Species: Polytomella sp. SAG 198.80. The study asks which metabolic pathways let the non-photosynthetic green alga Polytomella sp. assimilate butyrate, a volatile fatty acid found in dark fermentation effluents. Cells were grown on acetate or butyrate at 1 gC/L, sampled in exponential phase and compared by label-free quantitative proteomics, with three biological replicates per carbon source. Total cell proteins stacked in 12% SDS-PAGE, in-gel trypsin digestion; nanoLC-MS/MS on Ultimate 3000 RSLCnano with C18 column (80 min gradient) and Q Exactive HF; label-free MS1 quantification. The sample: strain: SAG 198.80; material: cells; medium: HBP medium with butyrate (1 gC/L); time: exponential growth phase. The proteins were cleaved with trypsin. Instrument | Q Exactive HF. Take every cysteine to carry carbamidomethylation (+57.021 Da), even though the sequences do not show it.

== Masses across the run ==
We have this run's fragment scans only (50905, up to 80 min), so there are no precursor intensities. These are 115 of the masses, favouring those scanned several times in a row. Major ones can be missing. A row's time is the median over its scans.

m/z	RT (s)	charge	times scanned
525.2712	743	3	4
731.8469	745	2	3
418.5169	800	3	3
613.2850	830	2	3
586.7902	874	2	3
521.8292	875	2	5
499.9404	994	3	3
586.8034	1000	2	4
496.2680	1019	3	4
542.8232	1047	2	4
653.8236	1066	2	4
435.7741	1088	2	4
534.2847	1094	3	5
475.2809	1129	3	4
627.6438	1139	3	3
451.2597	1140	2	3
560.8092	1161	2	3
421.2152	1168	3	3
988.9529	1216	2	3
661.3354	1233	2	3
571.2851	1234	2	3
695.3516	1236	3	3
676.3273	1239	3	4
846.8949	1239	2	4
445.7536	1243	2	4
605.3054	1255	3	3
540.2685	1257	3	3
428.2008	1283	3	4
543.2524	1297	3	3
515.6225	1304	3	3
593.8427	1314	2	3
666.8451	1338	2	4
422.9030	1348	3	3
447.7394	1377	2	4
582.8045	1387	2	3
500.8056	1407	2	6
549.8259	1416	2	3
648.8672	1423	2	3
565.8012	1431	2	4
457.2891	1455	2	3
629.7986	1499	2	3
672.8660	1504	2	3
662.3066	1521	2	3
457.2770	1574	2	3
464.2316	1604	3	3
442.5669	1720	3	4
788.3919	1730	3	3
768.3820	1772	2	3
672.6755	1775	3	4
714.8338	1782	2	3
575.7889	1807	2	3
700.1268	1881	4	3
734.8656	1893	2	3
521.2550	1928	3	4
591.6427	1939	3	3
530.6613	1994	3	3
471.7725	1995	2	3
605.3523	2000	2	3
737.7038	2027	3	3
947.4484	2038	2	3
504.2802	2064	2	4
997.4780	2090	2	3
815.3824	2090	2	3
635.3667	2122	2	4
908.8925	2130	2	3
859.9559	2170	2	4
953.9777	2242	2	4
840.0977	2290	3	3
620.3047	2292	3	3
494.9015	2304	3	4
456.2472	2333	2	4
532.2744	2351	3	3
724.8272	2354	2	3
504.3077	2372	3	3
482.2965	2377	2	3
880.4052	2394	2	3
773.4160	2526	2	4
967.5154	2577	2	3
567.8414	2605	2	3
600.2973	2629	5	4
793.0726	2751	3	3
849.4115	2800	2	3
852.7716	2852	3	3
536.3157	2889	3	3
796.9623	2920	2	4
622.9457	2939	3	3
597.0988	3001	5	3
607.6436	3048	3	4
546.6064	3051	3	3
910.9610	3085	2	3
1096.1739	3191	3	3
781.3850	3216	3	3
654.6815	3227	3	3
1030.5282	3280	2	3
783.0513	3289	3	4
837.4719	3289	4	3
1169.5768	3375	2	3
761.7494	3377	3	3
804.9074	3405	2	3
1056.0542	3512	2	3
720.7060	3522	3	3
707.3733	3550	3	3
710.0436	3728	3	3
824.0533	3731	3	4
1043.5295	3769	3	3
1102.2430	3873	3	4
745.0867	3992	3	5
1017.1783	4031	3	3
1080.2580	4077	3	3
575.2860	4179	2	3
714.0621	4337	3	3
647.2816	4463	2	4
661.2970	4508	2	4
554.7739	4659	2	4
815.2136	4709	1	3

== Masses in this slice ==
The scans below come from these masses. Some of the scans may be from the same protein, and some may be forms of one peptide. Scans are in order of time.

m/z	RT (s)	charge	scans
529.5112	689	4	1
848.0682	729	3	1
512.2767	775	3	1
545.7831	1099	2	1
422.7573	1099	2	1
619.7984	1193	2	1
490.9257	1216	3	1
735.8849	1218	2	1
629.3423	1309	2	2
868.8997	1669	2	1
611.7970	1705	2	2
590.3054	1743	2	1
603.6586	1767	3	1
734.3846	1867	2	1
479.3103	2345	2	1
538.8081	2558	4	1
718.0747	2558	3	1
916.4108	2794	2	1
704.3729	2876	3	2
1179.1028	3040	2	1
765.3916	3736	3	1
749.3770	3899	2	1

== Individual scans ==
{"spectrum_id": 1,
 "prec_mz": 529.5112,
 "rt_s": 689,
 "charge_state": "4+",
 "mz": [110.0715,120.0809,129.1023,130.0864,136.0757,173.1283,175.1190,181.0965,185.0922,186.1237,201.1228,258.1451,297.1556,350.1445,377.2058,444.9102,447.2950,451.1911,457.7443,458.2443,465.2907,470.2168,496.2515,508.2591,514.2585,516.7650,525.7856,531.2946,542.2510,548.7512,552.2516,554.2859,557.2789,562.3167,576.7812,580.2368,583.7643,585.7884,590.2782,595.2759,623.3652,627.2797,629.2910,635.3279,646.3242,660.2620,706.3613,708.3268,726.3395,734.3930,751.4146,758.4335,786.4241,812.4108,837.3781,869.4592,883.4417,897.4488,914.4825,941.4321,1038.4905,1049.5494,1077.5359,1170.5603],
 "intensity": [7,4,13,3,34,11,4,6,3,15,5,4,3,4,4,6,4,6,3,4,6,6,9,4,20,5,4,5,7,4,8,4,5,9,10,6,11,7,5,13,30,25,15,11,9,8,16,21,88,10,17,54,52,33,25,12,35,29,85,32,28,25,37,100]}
Peaks accounted for: y(3) +TEK = 377.2058; y(4) +H = 514.2585; y(5) +D = 629.2910; y(6) +P = 726.3395; y(8) +SQ = 941.4321; y(9) +P = 1038.4905; b(7) = 786.4241; b(9) +AG = 914.4825; b(9)^2+ = 457.7443; b(10) +Y = 1077.5359; y(1)-H2O = 129.1023; y(1)-NH3 = 130.0864; y(2)-H2O = 258.1451; y(4)-H2O = 496.2515; y(6)-H2O = 708.3268; y(7)-NH3 = 837.3781; b(9)-NH3 = 897.4488; a(7) = 758.4335; a(10) = 1049.5494; internal PS = 185.0922; internal PAAG = 297.1556; internal PDH = 350.1445; internal PDHT = 451.1911; internal PDHTE = 580.2368; Imm-H = 110.0715; Imm-Y = 136.0757
Proposed sequence: YQGIRPAAGYPSQPDHTEK
Certainty: 0.90
From: Methionine synthase (PPAR00522_LOCUS3576, A0A7S0UST1, Polytomella parva)

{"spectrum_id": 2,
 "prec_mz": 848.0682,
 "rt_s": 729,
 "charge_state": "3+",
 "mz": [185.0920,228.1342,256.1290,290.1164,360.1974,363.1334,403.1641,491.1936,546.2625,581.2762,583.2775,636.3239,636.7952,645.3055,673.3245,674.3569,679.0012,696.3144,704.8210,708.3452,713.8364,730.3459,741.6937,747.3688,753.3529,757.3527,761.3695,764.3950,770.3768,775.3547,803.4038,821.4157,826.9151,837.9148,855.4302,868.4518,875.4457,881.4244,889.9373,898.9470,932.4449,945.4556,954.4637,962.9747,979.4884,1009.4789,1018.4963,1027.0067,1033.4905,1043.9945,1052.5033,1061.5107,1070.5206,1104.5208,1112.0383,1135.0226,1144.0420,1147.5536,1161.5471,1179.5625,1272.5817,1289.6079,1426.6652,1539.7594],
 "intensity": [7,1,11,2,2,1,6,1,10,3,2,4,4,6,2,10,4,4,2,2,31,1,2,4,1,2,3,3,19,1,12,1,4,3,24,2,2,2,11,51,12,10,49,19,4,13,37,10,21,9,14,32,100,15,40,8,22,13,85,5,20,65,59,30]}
Peaks accounted for: y(3) +NAR = 360.1974; y(5) +GE = 546.2625; y(6) +K = 674.3569; y(7) +E = 803.4038; y(8) +E = 932.4449; y(9) +T = 1033.4905; y(10) +A = 1104.5208; y(11) +G = 1161.5471; y(11)^2+ = 581.2762; y(12) +Q = 1289.6079; y(12)^2+ = 645.3055; y(13) +H = 1426.6652; y(13)^2+ = 713.8364; y(14) +L = 1539.7594; y(14)^2+ = 770.3768; y(15)^2+ +I = 826.9151; y(16)^2+ +G = 855.4302; y(17)^2+ +S = 898.9470; y(18)^2+ +Q = 962.9747; y(19)^2+ +Q = 1027.0067; y(20)^2+ +S = 1070.5206; y(21)^2+ +M(+15.99) = 1144.0420; y(22)^2+ +A = 1179.5625; b(2) +(+42.01)-AA = 185.0920; b(3) +A = 256.1290; b(4) +M(+15.99) = 403.1641; y(12)-NH3 = 1272.5817; y(12)-NH3^2+ = 636.7952; y(14)-H2O^2+ = 761.3695; y(17)-H2O^2+ = 889.9373; y(18)-NH3^2+ = 954.4637; y(20)-H2O^2+ = 1061.5107; y(21)-CH4SO^2+ = 1112.0383; y(22)-CH4SO^2+ = 1147.5536; a(3) = 228.1342; internal AAM(+15.99) = 290.1164; internal M(+15.99)SQ = 363.1334; internal M(+15.99)SQQ = 491.1936
Proposed sequence: (+42.01)-AAAM(+15.99)SQQSGILHQGATEEKGENAR
Certainty: 0.99
From: CCT-beta (PPAR00522_LOCUS9450, A0A7S0UYV1, Polytomella parva)

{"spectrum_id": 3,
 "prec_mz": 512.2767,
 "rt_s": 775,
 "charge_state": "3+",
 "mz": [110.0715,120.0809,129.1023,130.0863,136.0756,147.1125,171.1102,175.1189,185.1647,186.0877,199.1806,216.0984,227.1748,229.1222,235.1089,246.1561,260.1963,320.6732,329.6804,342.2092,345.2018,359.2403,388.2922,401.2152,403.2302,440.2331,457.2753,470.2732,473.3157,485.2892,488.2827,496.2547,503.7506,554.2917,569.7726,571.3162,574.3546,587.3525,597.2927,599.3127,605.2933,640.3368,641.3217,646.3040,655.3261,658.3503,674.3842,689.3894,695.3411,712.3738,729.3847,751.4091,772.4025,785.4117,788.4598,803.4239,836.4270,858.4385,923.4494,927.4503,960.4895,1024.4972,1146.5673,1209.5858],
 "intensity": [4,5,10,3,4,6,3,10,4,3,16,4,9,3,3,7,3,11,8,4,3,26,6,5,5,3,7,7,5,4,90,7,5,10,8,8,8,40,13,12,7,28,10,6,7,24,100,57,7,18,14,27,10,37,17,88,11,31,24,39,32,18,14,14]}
Peaks accounted for: y(1) +K = 147.1125; y(2) +I = 260.1963; y(3) +K = 388.2922; y(5) +AD = 574.3546; y(6) +D = 689.3894; y(7) +M(+15.99) = 836.4270; y(8) +S = 923.4494; y(9) +T = 1024.4972; y(10)^2+ +N = 569.7726; y(11) +A = 1209.5858; y(11)^2+ = 605.2933; b(2) +IL = 227.1748; y(1)-H2O = 129.1023; y(1)-NH3 = 130.0863; y(9)-H2O^2+ = 503.7506; a(2) = 199.1806
Proposed sequence: ILVANTSM(+15.99)DADKIK
Certainty: 0.99
From: CCT-beta (PPAR00522_LOCUS9450, A0A7S0UYV1, Polytomella parva)

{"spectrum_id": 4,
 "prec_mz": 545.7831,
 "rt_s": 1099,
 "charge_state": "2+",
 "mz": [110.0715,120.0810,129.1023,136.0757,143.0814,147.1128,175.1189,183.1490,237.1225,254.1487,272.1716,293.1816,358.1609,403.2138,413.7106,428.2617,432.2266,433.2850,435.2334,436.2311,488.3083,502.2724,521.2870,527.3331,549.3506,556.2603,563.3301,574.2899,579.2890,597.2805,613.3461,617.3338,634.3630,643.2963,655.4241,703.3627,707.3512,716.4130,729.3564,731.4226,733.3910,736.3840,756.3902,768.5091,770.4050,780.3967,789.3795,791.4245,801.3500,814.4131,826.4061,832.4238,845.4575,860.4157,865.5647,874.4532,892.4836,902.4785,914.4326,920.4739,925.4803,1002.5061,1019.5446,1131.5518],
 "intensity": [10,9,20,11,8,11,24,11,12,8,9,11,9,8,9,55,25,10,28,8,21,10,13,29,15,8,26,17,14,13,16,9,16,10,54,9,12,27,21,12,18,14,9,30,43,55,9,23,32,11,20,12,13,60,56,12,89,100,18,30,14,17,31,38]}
Peaks accounted for: y(1) +K = 147.1128; y(4) +EVL = 488.3083; y(6) +DI = 716.4130; y(7) +E = 845.4575; y(8) +G = 902.4785; y(9)^2+ +T = 502.2724; y(1)-H2O = 129.1023
Proposed sequence: STGEDIEVLK
Certainty: 0.90
From: Methionine synthase (PPAR00522_LOCUS3576, A0A7S0UST1, Polytomella parva)

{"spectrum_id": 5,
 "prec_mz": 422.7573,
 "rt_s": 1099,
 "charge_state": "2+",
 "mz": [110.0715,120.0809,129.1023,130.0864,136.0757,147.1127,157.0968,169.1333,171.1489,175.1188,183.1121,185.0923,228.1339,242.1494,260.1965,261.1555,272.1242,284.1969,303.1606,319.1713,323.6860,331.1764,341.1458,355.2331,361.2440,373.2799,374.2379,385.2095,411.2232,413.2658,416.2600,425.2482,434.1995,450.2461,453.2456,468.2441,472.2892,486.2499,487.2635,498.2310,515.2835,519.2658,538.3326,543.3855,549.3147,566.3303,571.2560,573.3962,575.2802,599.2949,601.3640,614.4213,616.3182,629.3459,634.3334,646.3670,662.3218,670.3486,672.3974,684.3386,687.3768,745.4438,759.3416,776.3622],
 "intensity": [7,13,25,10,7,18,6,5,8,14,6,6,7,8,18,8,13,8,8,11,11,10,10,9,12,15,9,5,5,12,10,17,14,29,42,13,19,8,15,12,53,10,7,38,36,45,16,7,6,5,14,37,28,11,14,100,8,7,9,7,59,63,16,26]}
Peaks accounted for: y(1) +K = 147.1127; y(2) +I = 260.1965; y(3) +T = 361.2440; y(5) +VI = 573.3962; y(7) +GD = 745.4438; b(2) +VG = 157.0968; b(3) +D = 272.1242; y(1)-NH3 = 130.0864; a(2) = 129.1023
Proposed sequence: VGDVITIK
Certainty: 0.90
From: Elongation factor P (PPAR00522_LOCUS17136, A0A7S0YMX5, Polytomella parva)

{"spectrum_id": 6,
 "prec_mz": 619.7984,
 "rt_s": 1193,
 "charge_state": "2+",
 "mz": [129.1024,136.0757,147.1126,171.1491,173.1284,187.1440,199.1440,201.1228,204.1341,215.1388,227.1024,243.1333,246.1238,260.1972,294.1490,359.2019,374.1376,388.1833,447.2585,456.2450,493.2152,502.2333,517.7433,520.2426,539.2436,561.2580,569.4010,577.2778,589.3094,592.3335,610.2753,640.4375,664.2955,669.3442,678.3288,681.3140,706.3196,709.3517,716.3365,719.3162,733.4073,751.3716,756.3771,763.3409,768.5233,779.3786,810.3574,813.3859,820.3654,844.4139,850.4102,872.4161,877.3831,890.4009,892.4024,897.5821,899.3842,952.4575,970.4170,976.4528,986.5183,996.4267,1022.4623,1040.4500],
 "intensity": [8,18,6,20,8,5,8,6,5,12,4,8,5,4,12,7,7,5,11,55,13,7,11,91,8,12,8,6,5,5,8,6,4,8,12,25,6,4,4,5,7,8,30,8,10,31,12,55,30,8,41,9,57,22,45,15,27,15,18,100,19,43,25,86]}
Peaks accounted for: y(1) +K = 147.1126; y(2) +M(+15.99) = 294.1490; y(4) +PE = 520.2426; y(5) +W = 706.3196; y(6) +G = 763.3409; y(7) +G = 820.3654; y(8) +G = 877.3831; y(9) +Y = 1040.4500; b(2) +VV = 199.1440; y(1)-H2O = 129.1024; y(4)-CH4SO = 456.2450; y(4)-H2O = 502.2333; y(8)-CH4SO = 813.3859; y(9)-CH4SO = 976.4528; y(10)-H2O^2+ = 561.2580; a(2) = 171.1491; internal PEM(+15.99) = 374.1376; Imm-Y = 136.0757
Proposed sequence: VVYGGGWPEM(+15.99)K
Certainty: 0.99
From: CCT-beta (PPAR00522_LOCUS9450, A0A7S0UYV1, Polytomella parva)

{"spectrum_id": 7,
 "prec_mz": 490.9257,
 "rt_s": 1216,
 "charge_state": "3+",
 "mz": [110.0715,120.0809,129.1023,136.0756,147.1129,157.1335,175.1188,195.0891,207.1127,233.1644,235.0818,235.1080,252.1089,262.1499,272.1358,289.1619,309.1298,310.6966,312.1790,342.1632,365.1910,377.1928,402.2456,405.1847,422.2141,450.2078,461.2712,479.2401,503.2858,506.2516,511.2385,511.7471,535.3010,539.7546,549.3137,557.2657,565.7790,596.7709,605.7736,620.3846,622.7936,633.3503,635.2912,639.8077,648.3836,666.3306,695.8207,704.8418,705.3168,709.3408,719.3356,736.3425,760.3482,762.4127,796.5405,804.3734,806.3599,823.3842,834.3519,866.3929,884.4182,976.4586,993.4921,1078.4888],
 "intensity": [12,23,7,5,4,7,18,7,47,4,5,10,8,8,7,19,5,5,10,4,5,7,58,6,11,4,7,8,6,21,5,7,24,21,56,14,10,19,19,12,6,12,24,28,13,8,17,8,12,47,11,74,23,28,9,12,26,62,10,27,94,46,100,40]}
Peaks accounted for: y(1) +R = 175.1188; y(2) +N = 289.1619; y(3) +I = 402.2456; y(4) +F = 549.3137; y(5) +C = 709.3408; y(6) +N = 823.3842; y(8) +GI = 993.4921; y(9)^2+ +H = 565.7790; y(10)^2+ +N = 622.7936; b(5) = 535.3010; b(6) +I = 648.3836; y(2)-NH3 = 272.1358; y(6)-NH3 = 806.3599; y(8)-NH3 = 976.4586; y(9)-NH3^2+ = 557.2657; a(6) = 620.3846; internal HG = 195.0891; internal NH = 252.1089; internal NHG = 309.1298; internal INH = 365.1910; internal INHG = 422.2141; Imm-H = 110.0715; Imm-F = 120.0809
Proposed sequence: IINHGINCFINR
Certainty: 0.99
From: CCT-beta (PPAR00522_LOCUS9450, A0A7S0UYV1, Polytomella parva)

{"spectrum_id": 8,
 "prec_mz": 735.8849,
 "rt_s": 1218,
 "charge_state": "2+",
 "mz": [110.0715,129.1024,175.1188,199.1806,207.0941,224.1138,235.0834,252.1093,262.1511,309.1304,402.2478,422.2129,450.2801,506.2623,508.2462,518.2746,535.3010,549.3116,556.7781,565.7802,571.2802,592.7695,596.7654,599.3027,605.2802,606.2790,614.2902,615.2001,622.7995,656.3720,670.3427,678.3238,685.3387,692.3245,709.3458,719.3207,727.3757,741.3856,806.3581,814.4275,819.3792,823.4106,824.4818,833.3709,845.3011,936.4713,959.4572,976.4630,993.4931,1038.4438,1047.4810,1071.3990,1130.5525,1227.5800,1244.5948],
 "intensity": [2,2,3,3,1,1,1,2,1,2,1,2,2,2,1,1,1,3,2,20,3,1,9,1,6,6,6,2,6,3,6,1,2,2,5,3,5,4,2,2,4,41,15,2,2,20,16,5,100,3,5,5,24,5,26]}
Same neutral mass as scan 7, at another charge and at about the same time. Recurring here: scan 7's b(5), y(1), y(3), y(4), y(5), y(8), y(9)^2+ and y(10)^2+.
Peaks accounted for: y(1) +R = 175.1188; y(3) +IN = 402.2478; y(4) +F = 549.3116; y(5) +C = 709.3458; y(7) +IN = 936.4713; y(8) +G = 993.4931; y(9) +H = 1130.5525; y(9)^2+ = 565.7802; y(10) +N = 1244.5948; y(10)^2+ = 622.7995; b(5) = 535.3010; y(5)-NH3 = 692.3245; y(6)-NH3 = 806.3581; y(8)-NH3 = 976.4630; y(10)-NH3^2+ = 614.2902; b(5)-NH3 = 518.2746; a(2) = 199.1806; prec-NH3^2+ = 727.3757; internal NH-CO = 224.1138; internal NH = 252.1093; internal NHG = 309.1304; internal INHG = 422.2129; Imm-H = 110.0715
Proposed sequence: IINHGINCFINR
Certainty: 0.99
From: CCT-beta (PPAR00522_LOCUS9450, A0A7S0UYV1, Polytomella parva)

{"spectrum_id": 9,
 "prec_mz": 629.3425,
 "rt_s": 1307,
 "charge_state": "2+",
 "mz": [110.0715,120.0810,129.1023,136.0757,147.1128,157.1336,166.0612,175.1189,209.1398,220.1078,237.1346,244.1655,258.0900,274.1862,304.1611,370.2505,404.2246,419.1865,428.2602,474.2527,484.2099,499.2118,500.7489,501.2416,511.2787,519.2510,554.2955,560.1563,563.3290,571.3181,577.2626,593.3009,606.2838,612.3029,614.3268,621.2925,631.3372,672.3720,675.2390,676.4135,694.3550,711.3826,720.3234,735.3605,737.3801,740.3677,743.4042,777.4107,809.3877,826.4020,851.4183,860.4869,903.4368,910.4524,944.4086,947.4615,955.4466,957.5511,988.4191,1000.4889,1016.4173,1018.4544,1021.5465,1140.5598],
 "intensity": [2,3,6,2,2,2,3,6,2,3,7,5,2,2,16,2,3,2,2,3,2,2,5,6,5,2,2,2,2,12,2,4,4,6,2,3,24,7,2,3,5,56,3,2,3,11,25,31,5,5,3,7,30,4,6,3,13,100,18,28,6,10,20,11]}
Peaks accounted for: y(1) +R = 175.1189; y(5) = 563.3290; y(6) +I = 676.4135; y(9) +PM(+15.99)T = 1021.5465; y(9)^2+ = 511.2787; b(2) +VH = 237.1346; y(9)-CH4SO = 957.5511; a(2) = 209.1398; Imm-H = 110.0715; Imm-F = 120.0810
Proposed sequence: VHPM(+15.99)TIIAGFR
Certainty: 0.90
From: CCT-beta (PPAR00522_LOCUS9450, A0A7S0UYV1, Polytomella parva)

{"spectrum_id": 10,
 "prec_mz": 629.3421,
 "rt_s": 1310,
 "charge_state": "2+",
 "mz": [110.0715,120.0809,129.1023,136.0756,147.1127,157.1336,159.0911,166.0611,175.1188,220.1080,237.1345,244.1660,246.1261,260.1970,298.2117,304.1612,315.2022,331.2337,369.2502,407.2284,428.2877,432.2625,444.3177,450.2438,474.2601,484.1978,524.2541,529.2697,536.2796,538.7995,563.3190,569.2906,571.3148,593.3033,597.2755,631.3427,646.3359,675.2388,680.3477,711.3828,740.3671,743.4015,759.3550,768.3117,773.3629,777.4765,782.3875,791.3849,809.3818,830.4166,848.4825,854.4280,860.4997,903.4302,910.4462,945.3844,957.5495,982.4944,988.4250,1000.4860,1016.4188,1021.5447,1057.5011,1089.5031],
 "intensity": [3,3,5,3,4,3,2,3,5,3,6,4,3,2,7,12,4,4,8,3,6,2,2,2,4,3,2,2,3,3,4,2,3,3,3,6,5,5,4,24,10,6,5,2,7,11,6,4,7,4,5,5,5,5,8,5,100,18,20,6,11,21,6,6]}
Same precursor as scan 9 and at about the same time. The peaks in common include that scan's b(2), y(1) and y(9).
Peaks accounted for: y(1) +R = 175.1188; y(4) +AGF = 450.2438; y(9) = 1021.5447; b(2) +VH = 237.1345; y(8)-CH4SO = 860.4997; y(9)-CH4SO = 957.5495; Imm-H = 110.0715; Imm-F = 120.0809
Proposed sequence: VHPM(+15.99)TIIAGFR
Certainty: 0.90
From: CCT-beta (PPAR00522_LOCUS9450, A0A7S0UYV1, Polytomella parva)

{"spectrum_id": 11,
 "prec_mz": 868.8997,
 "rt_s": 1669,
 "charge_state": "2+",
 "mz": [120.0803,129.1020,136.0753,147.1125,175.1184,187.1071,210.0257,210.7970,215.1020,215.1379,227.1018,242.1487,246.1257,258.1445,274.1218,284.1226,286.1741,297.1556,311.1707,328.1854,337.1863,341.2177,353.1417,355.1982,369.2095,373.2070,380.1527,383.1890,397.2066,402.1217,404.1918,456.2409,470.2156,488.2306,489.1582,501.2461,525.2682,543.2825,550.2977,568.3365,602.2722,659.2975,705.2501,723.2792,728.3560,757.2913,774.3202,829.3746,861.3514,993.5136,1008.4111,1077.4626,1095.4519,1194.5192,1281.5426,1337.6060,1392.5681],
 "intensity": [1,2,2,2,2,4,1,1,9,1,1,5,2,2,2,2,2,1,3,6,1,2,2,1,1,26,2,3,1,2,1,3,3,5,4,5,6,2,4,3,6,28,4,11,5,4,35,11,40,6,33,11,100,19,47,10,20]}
Peaks accounted for: y(1) +K = 147.1125; y(3) +PE = 373.2070; y(4) +D = 488.2306; y(5) +N = 602.2722; y(6) +G = 659.2975; y(7) +N(+0.98) = 774.3202; y(8) +S = 861.3514; y(9) +F = 1008.4111; y(10) +S = 1095.4519; y(11) +V = 1194.5192; y(12) +S = 1281.5426; b(2) +DV = 215.1020; b(3) +L = 328.1854; b(4) +Q = 456.2409; b(5) +S = 543.2825; y(1)-H2O = 129.1020; y(2)-H2O = 258.1445; y(3)-H2O = 355.1982; y(4)-H2O = 470.2156; y(7)-NH3 = 757.2913; y(13)-NH3 = 1392.5681; b(5)-H2O = 525.2682; a(2) = 187.1071; internal PE = 227.1018; internal LQ = 242.1487; internal VLQ = 341.2177; internal N(+0.98)GND = 402.1217; Imm-F = 120.0803
Proposed sequence: DVLQSVSFSN(+0.98)GNDPEK
Certainty: 0.99
From: CCT-beta (PPAR00522_LOCUS9450, A0A7S0UYV1, Polytomella parva)

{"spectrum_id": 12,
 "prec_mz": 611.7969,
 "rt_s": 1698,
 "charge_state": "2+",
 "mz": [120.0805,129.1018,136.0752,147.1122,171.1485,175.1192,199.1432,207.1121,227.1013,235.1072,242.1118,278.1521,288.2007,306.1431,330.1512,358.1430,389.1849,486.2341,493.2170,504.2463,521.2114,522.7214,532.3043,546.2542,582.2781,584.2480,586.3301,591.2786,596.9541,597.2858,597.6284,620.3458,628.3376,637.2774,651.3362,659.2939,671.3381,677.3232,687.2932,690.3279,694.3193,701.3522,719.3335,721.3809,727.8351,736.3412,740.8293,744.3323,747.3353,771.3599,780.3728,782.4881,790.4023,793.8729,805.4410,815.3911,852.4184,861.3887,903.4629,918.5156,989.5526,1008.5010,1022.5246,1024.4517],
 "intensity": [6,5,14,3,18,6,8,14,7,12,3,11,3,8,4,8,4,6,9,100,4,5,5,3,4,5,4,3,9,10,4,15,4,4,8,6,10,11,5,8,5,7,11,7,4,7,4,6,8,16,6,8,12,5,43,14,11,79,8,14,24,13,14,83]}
Compared with scan 6, this peptide measures about 16.00 Da lighter. Recurring here: that scan's b(2) and y(1). Moved by the same mass: that scan's y(2) to 278.1521, y(4) to 504.2463, y(5) to 690.3279, y(8) to 861.3887, y(9) to 1024.4517.
Peaks accounted for: y(1) +K = 147.1122; y(2) +M = 278.1521; y(4) +PE = 504.2463; y(5) +W = 690.3279; y(8) +GGG = 861.3887; y(9) +Y = 1024.4517; b(2) +VV = 199.1432; y(1)-H2O = 129.1018; y(3)-H2O = 389.1849; y(4)-H2O = 486.2341; a(2) = 171.1485; internal PE = 227.1013; internal PEM = 358.1430; Imm-Y = 136.0752
Proposed sequence: VVYGGGWPEMK
Certainty: 0.99
From: CCT-beta (PPAR00522_LOCUS9450, A0A7S0UYV1, Polytomella parva)

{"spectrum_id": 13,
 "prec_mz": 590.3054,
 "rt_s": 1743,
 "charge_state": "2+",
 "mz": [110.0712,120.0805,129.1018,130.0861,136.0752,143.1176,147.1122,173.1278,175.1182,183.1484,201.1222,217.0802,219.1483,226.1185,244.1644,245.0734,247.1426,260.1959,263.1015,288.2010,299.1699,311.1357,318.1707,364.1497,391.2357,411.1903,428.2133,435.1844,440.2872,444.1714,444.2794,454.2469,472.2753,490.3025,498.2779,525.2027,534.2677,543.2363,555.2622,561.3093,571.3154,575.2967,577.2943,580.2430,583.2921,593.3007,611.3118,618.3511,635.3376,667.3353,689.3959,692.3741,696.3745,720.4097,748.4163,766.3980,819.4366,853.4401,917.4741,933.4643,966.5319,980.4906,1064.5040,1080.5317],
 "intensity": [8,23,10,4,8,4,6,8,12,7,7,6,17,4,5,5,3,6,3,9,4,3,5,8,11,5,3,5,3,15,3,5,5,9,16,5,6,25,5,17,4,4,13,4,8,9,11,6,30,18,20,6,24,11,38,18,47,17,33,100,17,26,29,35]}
Peaks accounted for: y(1) +K = 147.1122; y(2) +L = 260.1959; y(3) +M = 391.2357; y(4) +V = 490.3025; y(6) +AQ = 689.3959; y(8) +DE = 933.4643; y(9) +F = 1080.5317; b(2) +VF = 247.1426; y(1)-H2O = 129.1018; y(1)-NH3 = 130.0861; a(2) = 219.1483; internal AQV = 299.1699; internal EAQV = 428.2133; internal DEAQ = 444.1714; Imm-F = 120.0805
Proposed sequence: VFDEAQVMLK
Certainty: 0.99
From: Methionine synthase (PPAR00522_LOCUS3576, A0A7S0UST1, Polytomella parva)

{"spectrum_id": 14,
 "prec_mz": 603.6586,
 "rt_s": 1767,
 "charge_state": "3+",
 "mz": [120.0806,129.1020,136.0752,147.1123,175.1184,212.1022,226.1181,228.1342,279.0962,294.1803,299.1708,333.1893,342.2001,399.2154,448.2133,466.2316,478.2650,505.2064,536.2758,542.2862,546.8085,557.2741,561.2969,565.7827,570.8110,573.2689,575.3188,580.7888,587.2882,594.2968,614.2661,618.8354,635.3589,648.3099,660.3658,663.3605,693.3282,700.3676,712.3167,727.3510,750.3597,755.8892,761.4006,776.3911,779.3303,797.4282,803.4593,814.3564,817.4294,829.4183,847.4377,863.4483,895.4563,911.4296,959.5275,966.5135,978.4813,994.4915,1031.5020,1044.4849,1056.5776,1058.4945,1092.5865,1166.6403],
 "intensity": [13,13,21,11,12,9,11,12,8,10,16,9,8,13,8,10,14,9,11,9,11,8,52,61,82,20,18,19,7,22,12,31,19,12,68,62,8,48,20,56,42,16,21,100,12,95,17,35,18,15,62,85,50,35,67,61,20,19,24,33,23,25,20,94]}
Peaks accounted for: y(1) +R = 175.1184; y(3) +AS = 333.1893; y(4) +D = 448.2133; y(5) +L = 561.2969; y(6) +V = 660.3658; y(7) +H = 797.4282; y(7)^2+ = 399.2154; y(10)^2+ +PVV = 546.8085; y(11)^2+ +G = 575.3188; y(12)^2+ +S = 618.8354; y(13)^2+ +Y = 700.3676; y(15)^3+ +PQ = 542.2862; y(14)-NH3^2+ = 755.8892; b(9)-H2O = 895.4563; Imm-Y = 136.0752
Proposed sequence: IAPQYSGPVVHVLDASR
Certainty: 0.99
From: Methionine synthase (PPAR00522_LOCUS3576, A0A7S0UST1, Polytomella parva)

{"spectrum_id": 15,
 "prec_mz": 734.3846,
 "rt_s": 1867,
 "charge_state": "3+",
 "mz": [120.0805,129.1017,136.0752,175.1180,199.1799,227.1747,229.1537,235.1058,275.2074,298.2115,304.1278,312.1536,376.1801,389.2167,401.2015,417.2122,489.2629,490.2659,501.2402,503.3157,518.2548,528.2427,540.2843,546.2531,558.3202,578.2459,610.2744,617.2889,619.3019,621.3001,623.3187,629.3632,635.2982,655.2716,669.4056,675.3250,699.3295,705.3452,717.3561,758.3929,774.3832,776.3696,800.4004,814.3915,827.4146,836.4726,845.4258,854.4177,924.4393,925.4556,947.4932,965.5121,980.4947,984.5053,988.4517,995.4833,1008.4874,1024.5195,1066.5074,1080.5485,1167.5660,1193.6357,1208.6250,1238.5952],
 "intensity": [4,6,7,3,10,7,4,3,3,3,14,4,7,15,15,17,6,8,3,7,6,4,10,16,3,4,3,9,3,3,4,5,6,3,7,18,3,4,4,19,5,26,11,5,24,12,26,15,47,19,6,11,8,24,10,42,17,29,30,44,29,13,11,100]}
Peaks accounted for: y(2) +KK = 275.2074; y(4) +LD = 503.3157; y(7) +GYI = 836.4726; y(8) +E = 965.5121; y(9) +D = 1080.5485; y(10) +L = 1193.6357; b(6) = 558.3202; b(7) +A = 629.3632; b(8) +E = 758.3929; b(9) +S = 845.4258; b(10) +Y = 1008.4874; y(1)-H2O = 129.1017; y(8)-H2O = 947.4932; b(9)-H2O = 827.4146; a(10) = 980.4947; internal LAES = 401.2015; Imm-Y = 136.0752
Proposed sequence: KTGGTLAESYLDEGYILDKK
Certainty: 0.99
From: CCT-beta (PPAR00522_LOCUS9450, A0A7S0UYV1, Polytomella parva)

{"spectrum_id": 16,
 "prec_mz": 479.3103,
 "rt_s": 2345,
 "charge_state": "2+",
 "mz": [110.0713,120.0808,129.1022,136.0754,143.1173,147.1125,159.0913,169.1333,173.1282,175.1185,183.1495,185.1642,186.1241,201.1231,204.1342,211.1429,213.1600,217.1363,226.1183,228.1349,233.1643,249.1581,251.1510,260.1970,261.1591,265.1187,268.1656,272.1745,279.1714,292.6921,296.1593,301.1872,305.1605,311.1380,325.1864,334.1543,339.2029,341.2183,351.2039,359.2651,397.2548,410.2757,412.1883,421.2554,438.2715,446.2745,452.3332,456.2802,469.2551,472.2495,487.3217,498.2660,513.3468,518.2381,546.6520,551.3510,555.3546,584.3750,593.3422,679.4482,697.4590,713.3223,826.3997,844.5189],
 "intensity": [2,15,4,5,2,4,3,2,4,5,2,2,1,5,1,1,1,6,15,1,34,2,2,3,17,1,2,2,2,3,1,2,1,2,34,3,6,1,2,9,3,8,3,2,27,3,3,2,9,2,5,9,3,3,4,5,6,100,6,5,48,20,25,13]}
Peaks accounted for: y(1) +K = 147.1125; y(2) +I = 260.1970; y(3) +V = 359.2651; y(4) +Q = 487.3217; y(5) +P = 584.3750; y(5)^2+ = 292.6921; y(6) +L = 697.4590; y(7) +F = 844.5189; b(2) +LF = 261.1591; y(1)-H2O = 129.1022; a(2) = 233.1643; internal LP-CO = 183.1495; internal VI-CO = 185.1642; internal LP = 211.1429; internal VI = 213.1600; internal PQ = 226.1183; internal QV = 228.1349; internal PQV = 325.1864; internal LPQ = 339.2029; internal QVI = 341.2183; internal LPQV = 438.2715; Imm-F = 120.0808
Proposed sequence: LFLPQVIK
Certainty: 0.99
From: Methionine synthase (PPAR00522_LOCUS3576, A0A7S0UST1, Polytomella parva)

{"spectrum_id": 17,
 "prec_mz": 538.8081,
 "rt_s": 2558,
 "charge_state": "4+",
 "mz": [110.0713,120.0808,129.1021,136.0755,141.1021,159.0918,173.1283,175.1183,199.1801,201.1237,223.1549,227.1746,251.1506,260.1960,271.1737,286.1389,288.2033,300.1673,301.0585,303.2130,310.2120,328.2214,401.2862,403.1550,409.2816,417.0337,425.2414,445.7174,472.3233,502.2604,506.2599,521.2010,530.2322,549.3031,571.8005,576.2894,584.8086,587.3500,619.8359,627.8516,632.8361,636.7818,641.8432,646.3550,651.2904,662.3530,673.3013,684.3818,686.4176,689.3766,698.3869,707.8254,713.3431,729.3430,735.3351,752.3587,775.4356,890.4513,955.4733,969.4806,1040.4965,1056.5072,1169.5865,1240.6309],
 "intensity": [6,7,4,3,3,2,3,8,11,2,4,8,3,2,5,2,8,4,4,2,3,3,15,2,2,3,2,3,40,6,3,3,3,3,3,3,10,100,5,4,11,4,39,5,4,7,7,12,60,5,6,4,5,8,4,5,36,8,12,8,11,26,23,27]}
Peaks accounted for: y(1) +R = 175.1183; y(2) +L = 288.2033; y(3) +I = 401.2862; y(4) +A = 472.3233; y(5) +D = 587.3500; y(6) +V = 686.4176; b(2) +IL = 227.1746; b(3) +T = 328.2214; b(9)^2+ = 549.3031; b(11)^2+ +AN = 641.8432; b(12)^2+ +L = 698.3869; y(2)-NH3 = 271.1737; b(3)-H2O = 310.2120; b(4)-H2O = 409.2816; b(11)-H2O^2+ = 632.8361; b(12)-H2O^2+ = 689.3766; a(2) = 199.1801; internal TV-CO = 173.1283; internal TV = 201.1237; internal AVD = 286.1389; Imm-H = 110.0713; Imm-F = 120.0808
Proposed sequence: ILTVEKEHFANLAVDAILR
Certainty: 0.99
From: CCT-beta (PPAR00522_LOCUS9450, A0A7S0UYV1, Polytomella parva)

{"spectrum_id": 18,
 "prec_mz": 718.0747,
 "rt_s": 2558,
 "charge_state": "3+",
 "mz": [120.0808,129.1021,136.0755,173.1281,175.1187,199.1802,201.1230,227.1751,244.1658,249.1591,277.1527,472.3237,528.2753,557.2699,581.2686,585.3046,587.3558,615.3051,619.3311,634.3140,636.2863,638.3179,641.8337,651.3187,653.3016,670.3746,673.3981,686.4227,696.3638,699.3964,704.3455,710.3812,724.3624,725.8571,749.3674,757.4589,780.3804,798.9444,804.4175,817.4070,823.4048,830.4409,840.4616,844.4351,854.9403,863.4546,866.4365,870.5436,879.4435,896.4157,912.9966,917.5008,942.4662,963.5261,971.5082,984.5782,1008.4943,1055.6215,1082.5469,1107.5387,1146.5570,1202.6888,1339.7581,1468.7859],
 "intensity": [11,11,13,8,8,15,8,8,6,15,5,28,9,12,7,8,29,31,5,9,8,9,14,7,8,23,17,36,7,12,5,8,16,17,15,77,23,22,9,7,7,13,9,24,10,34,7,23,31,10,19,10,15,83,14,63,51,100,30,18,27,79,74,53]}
Same neutral mass as scan 17, in a different charge state and at about the same time. Recurring here: scan 17's b(2), b(11)^2+, y(1), y(4), y(5) and y(6).
Peaks accounted for: y(1) +R = 175.1187; y(4) +AIL = 472.3237; y(5) +D = 587.3558; y(6) +V = 686.4227; y(7) +A = 757.4589; y(8) +L = 870.5436; y(9) +N = 984.5782; y(10) +A = 1055.6215; y(11) +F = 1202.6888; y(12) +H = 1339.7581; y(12)^2+ = 670.3746; y(13) +E = 1468.7859; y(14)^2+ +K = 798.9444; y(15)^2+ +E = 863.4546; y(16)^2+ +V = 912.9966; y(17)^2+ +T = 963.5261; b(2) +IL = 227.1751; b(11)^2+ = 641.8337; y(15)-NH3^2+ = 854.9403; a(2) = 199.1802; internal TV-CO = 173.1281; internal TV = 201.1230; Imm-F = 120.0808
Proposed sequence: ILTVEKEHFANLAVDAILR
Certainty: 0.99
From: CCT-beta (PPAR00522_LOCUS9450, A0A7S0UYV1, Polytomella parva)

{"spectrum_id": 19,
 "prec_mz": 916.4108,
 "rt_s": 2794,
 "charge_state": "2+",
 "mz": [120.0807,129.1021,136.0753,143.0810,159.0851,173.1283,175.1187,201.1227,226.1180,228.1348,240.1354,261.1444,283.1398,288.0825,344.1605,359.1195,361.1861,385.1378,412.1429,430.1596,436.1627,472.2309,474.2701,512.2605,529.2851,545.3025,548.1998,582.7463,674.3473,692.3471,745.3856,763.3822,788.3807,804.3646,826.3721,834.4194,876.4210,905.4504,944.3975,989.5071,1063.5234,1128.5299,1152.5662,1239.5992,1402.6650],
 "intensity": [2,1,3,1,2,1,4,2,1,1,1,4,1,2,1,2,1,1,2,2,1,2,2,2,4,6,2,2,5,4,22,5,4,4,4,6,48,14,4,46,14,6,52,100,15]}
Peaks accounted for: y(1) +R = 175.1187; y(3) +AD = 361.1861; y(4) +L = 474.2701; y(5) +A = 545.3025; y(6) +E = 674.3473; y(7) +A = 745.3856; y(8) +M = 876.4210; y(9) +I = 989.5071; y(10) +Y = 1152.5662; y(11) +S = 1239.5992; y(12) +Y = 1402.6650; b(2) +AA = 143.0810; b(5) +GDD = 430.1596; y(3)-NH3 = 344.1605; b(5)-H2O = 412.1429; internal GDD = 288.0825; internal AGDD = 359.1195; Imm-Y = 136.0753
Proposed sequence: AAGDDYSYIMAEALADR
Certainty: 0.99
From: Methionine synthase (PPAR00522_LOCUS3576, A0A7S0UST1, Polytomella parva)

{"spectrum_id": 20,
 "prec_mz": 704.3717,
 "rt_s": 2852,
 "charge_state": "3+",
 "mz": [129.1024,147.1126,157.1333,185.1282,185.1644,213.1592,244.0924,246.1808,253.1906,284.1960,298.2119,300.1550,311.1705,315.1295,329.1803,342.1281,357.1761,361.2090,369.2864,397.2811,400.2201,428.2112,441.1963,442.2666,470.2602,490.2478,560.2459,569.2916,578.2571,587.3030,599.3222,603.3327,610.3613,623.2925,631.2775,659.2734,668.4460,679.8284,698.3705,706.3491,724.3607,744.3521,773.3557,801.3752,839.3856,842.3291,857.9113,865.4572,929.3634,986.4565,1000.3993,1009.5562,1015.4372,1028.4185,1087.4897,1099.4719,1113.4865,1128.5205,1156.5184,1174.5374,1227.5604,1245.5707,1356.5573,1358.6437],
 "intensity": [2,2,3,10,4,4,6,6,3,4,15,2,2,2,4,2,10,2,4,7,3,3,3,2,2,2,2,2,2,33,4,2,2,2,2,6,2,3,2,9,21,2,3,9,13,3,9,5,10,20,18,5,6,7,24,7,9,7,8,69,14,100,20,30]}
Peaks accounted for: y(1) +K = 147.1126; y(2) +V = 246.1808; y(3) +D = 361.2090; y(4) +E = 490.2478; y(5) +P = 587.3030; y(6) +H = 724.3607; y(7) +D = 839.3856; y(8) +F = 986.4565; y(10) +ST = 1174.5374; y(11) +A = 1245.5707; y(11)^2+ = 623.2925; y(12) +I = 1358.6437; y(12)^2+ = 679.8284; y(13)^2+ +E = 744.3521; y(15)^2+ +GG = 801.3752; y(16)^2+ +L = 857.9113; b(2) +LA = 185.1282; b(3) +L = 298.2119; b(4) +V = 397.2811; y(1)-H2O = 129.1024; y(5)-H2O = 569.2916; y(6)-H2O = 706.3491; y(10)-H2O = 1156.5184; y(11)-H2O = 1227.5604; a(2) = 157.1333; a(4) = 369.2864; prec-H2O^3+ = 698.3705; internal LV-CO = 185.1644; internal LV = 213.1592; internal GGE = 244.0924; internal ALV = 284.1960; internal GEI = 300.1550; internal PED = 342.1281; internal LGGE = 357.1761; internal PEDV = 441.1963
Proposed sequence: LALVLGGEIASTFDHPEDVK
Certainty: 0.99
From: CCT-beta (PPAR00522_LOCUS9450, A0A7S0UYV1, Polytomella parva)

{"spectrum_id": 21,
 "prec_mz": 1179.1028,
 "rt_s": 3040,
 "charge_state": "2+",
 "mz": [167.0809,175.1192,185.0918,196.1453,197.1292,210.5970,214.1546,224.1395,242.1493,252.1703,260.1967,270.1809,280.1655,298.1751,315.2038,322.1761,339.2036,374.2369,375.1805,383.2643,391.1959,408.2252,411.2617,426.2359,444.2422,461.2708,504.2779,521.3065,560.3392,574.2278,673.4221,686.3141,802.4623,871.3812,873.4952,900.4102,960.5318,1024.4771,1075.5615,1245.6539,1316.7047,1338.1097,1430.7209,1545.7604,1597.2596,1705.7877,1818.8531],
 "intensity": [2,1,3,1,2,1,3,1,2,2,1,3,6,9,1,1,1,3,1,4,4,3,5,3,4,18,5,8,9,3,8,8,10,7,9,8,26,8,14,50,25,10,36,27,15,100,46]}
Peaks accounted for: y(2) +LK = 260.1967; y(3) +N = 374.2369; y(4) +S = 461.2708; y(5) +V = 560.3392; y(6) +L = 673.4221; y(7) +E = 802.4623; y(8) +A = 873.4952; y(9) +S = 960.5318; y(10) +D = 1075.5615; y(12) +GL = 1245.6539; y(13) +A = 1316.7047; y(14) +N = 1430.7209; y(15) +D = 1545.7604; y(16) +C = 1705.7877; b(2) +QL = 242.1493; b(3) +P = 339.2036; b(4) +S = 426.2359; y(4)-NH3 = 444.2422; b(2)-H2O = 224.1395; b(3)-NH3 = 322.1761; b(4)-H2O = 408.2252; b(5)-H2O = 521.3065; b(9)-NH3 = 1024.4771; a(2) = 214.1546; internal PS-H2O = 167.0809; internal PS = 185.0918; internal LPS-H2O = 280.1655; internal LPS = 298.1751; internal LPSI = 411.2617; internal PSIICD = 686.3141
Proposed sequence: QLPSIICDNAGLDSAELVSNLK
Certainty: 0.99
From: CCT-beta (PPAR00522_LOCUS9450, A0A7S0UYV1, Polytomella parva)

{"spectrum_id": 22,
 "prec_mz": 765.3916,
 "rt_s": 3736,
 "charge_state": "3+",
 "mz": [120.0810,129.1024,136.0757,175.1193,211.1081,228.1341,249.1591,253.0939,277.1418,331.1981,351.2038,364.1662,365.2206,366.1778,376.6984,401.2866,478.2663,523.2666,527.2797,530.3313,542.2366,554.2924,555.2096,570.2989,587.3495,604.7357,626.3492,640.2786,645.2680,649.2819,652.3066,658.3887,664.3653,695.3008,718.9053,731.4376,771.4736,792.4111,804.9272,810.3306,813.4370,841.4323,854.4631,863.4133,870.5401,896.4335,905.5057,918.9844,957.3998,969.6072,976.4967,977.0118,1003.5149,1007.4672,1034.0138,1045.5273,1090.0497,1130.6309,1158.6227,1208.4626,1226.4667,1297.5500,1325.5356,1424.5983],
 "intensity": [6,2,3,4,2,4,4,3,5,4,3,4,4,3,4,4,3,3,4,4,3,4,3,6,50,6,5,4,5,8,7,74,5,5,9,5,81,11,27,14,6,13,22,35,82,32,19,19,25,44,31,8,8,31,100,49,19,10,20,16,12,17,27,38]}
Peaks accounted for: y(1) +R = 175.1193; y(3) +LL = 401.2866; y(4) +E = 530.3313; y(5) +G = 587.3495; y(6) +A = 658.3887; y(7) +L = 771.4736; y(8) +V = 870.5401; y(9) +V = 969.6072; y(16)^2+ = 804.9272; y(17)^2+ +V = 854.4631; y(18)^2+ +E = 918.9844; y(19)^2+ +D = 976.4967; y(20)^2+ +D = 1034.0138; b(2) +VQ = 228.1341; b(12) = 1226.4667; b(13) +V = 1325.5356; b(14) +V = 1424.5983; b(2)-NH3 = 211.1081; b(12)-H2O = 1208.4626; a(13) = 1297.5500
Proposed sequence: VQDDEVGDGTTSVVVLAGELLR with a sodium ion in place of a proton (+21.982 Da) (unlocalised)
Certainty: 0.90
From: CCT-beta (PPAR00522_LOCUS9450, A0A7S0UYV1, Polytomella parva)

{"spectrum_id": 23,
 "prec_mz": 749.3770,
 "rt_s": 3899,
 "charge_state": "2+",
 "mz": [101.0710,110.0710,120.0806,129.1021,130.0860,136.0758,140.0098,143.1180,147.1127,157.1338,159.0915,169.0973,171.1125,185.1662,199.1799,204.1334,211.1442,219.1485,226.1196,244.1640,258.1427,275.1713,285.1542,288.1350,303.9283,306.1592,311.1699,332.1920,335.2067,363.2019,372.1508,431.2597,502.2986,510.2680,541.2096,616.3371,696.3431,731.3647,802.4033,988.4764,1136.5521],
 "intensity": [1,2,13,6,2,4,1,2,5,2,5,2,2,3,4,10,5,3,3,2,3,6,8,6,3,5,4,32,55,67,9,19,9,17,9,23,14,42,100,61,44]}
Peaks accounted for: no ion series assigned
Proposed sequence: unidentified

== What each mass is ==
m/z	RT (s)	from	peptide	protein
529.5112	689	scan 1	YQGIRPAAGYPSQPDHTEK	Methionine synthase (A0A7S0UST1)
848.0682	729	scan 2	(+42.01)-AAAM(+15.99)SQQSGILHQGATEEKGENAR	CCT-beta (A0A7S0UYV1)
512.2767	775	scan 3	ILVANTSM(+15.99)DADKIK	CCT-beta (A0A7S0UYV1)
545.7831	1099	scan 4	STGEDIEVLK	Methionine synthase (A0A7S0UST1)
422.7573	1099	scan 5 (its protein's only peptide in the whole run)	VGDVITIK	Elongation factor P (A0A7S0YMX5) (rests on one peptide)
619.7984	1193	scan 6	VVYGGGWPEM(+15.99)K	CCT-beta (A0A7S0UYV1)
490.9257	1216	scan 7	IINHGINCFINR	CCT-beta (A0A7S0UYV1)
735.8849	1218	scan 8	IINHGINCFINR	CCT-beta (A0A7S0UYV1)
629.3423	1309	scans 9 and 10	VHPM(+15.99)TIIAGFR	CCT-beta (A0A7S0UYV1)
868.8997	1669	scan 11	DVLQSVSFSN(+0.98)GNDPEK	CCT-beta (A0A7S0UYV1)
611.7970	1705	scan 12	VVYGGGWPEMK	CCT-beta (A0A7S0UYV1)
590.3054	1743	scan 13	VFDEAQVMLK	Methionine synthase (A0A7S0UST1)
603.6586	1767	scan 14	IAPQYSGPVVHVLDASR	Methionine synthase (A0A7S0UST1)
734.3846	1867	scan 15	KTGGTLAESYLDEGYILDKK	CCT-beta (A0A7S0UYV1)
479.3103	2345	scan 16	LFLPQVIK	Methionine synthase (A0A7S0UST1)
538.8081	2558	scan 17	ILTVEKEHFANLAVDAILR	CCT-beta (A0A7S0UYV1)
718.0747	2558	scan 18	ILTVEKEHFANLAVDAILR	CCT-beta (A0A7S0UYV1)
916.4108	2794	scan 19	AAGDDYSYIMAEALADR	Methionine synthase (A0A7S0UST1)
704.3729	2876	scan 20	LALVLGGEIASTFDHPEDVK	CCT-beta (A0A7S0UYV1)
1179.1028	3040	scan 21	QLPSIICDNAGLDSAELVSNLK	CCT-beta (A0A7S0UYV1)
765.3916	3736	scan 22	VQDDEVGDGTTSVVVLAGELLR and a sodium ion in place of a proton (+21.982 Da), position not fixed by the fragments	CCT-beta (A0A7S0UYV1)
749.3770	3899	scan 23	unknown	-

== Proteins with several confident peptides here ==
- Scans 1, 4, 13, 14, 16 and 19: 6 peptides of Methionine synthase (PPAR00522_LOCUS3576, A0A7S0UST1, Polytomella parva). These scans cover residues 137-144, 278-294, 418-427, 448-457, 533-549 and 585-603 of its 680 residues.
- Scans 2, 3, 6, 7, 8, 9, 10, 11, 12, 15, 17, 18, 20, 21 and 22: 11 peptides of CCT-beta (PPAR00522_LOCUS9450, A0A7S0UYV1, Polytomella parva). These scans cover residues 2-25, 90-111, 121-131, 139-154, 171-189, 204-223, 237-250, 282-293, 323-342, 406-416 and 445-466 of its 530 residues.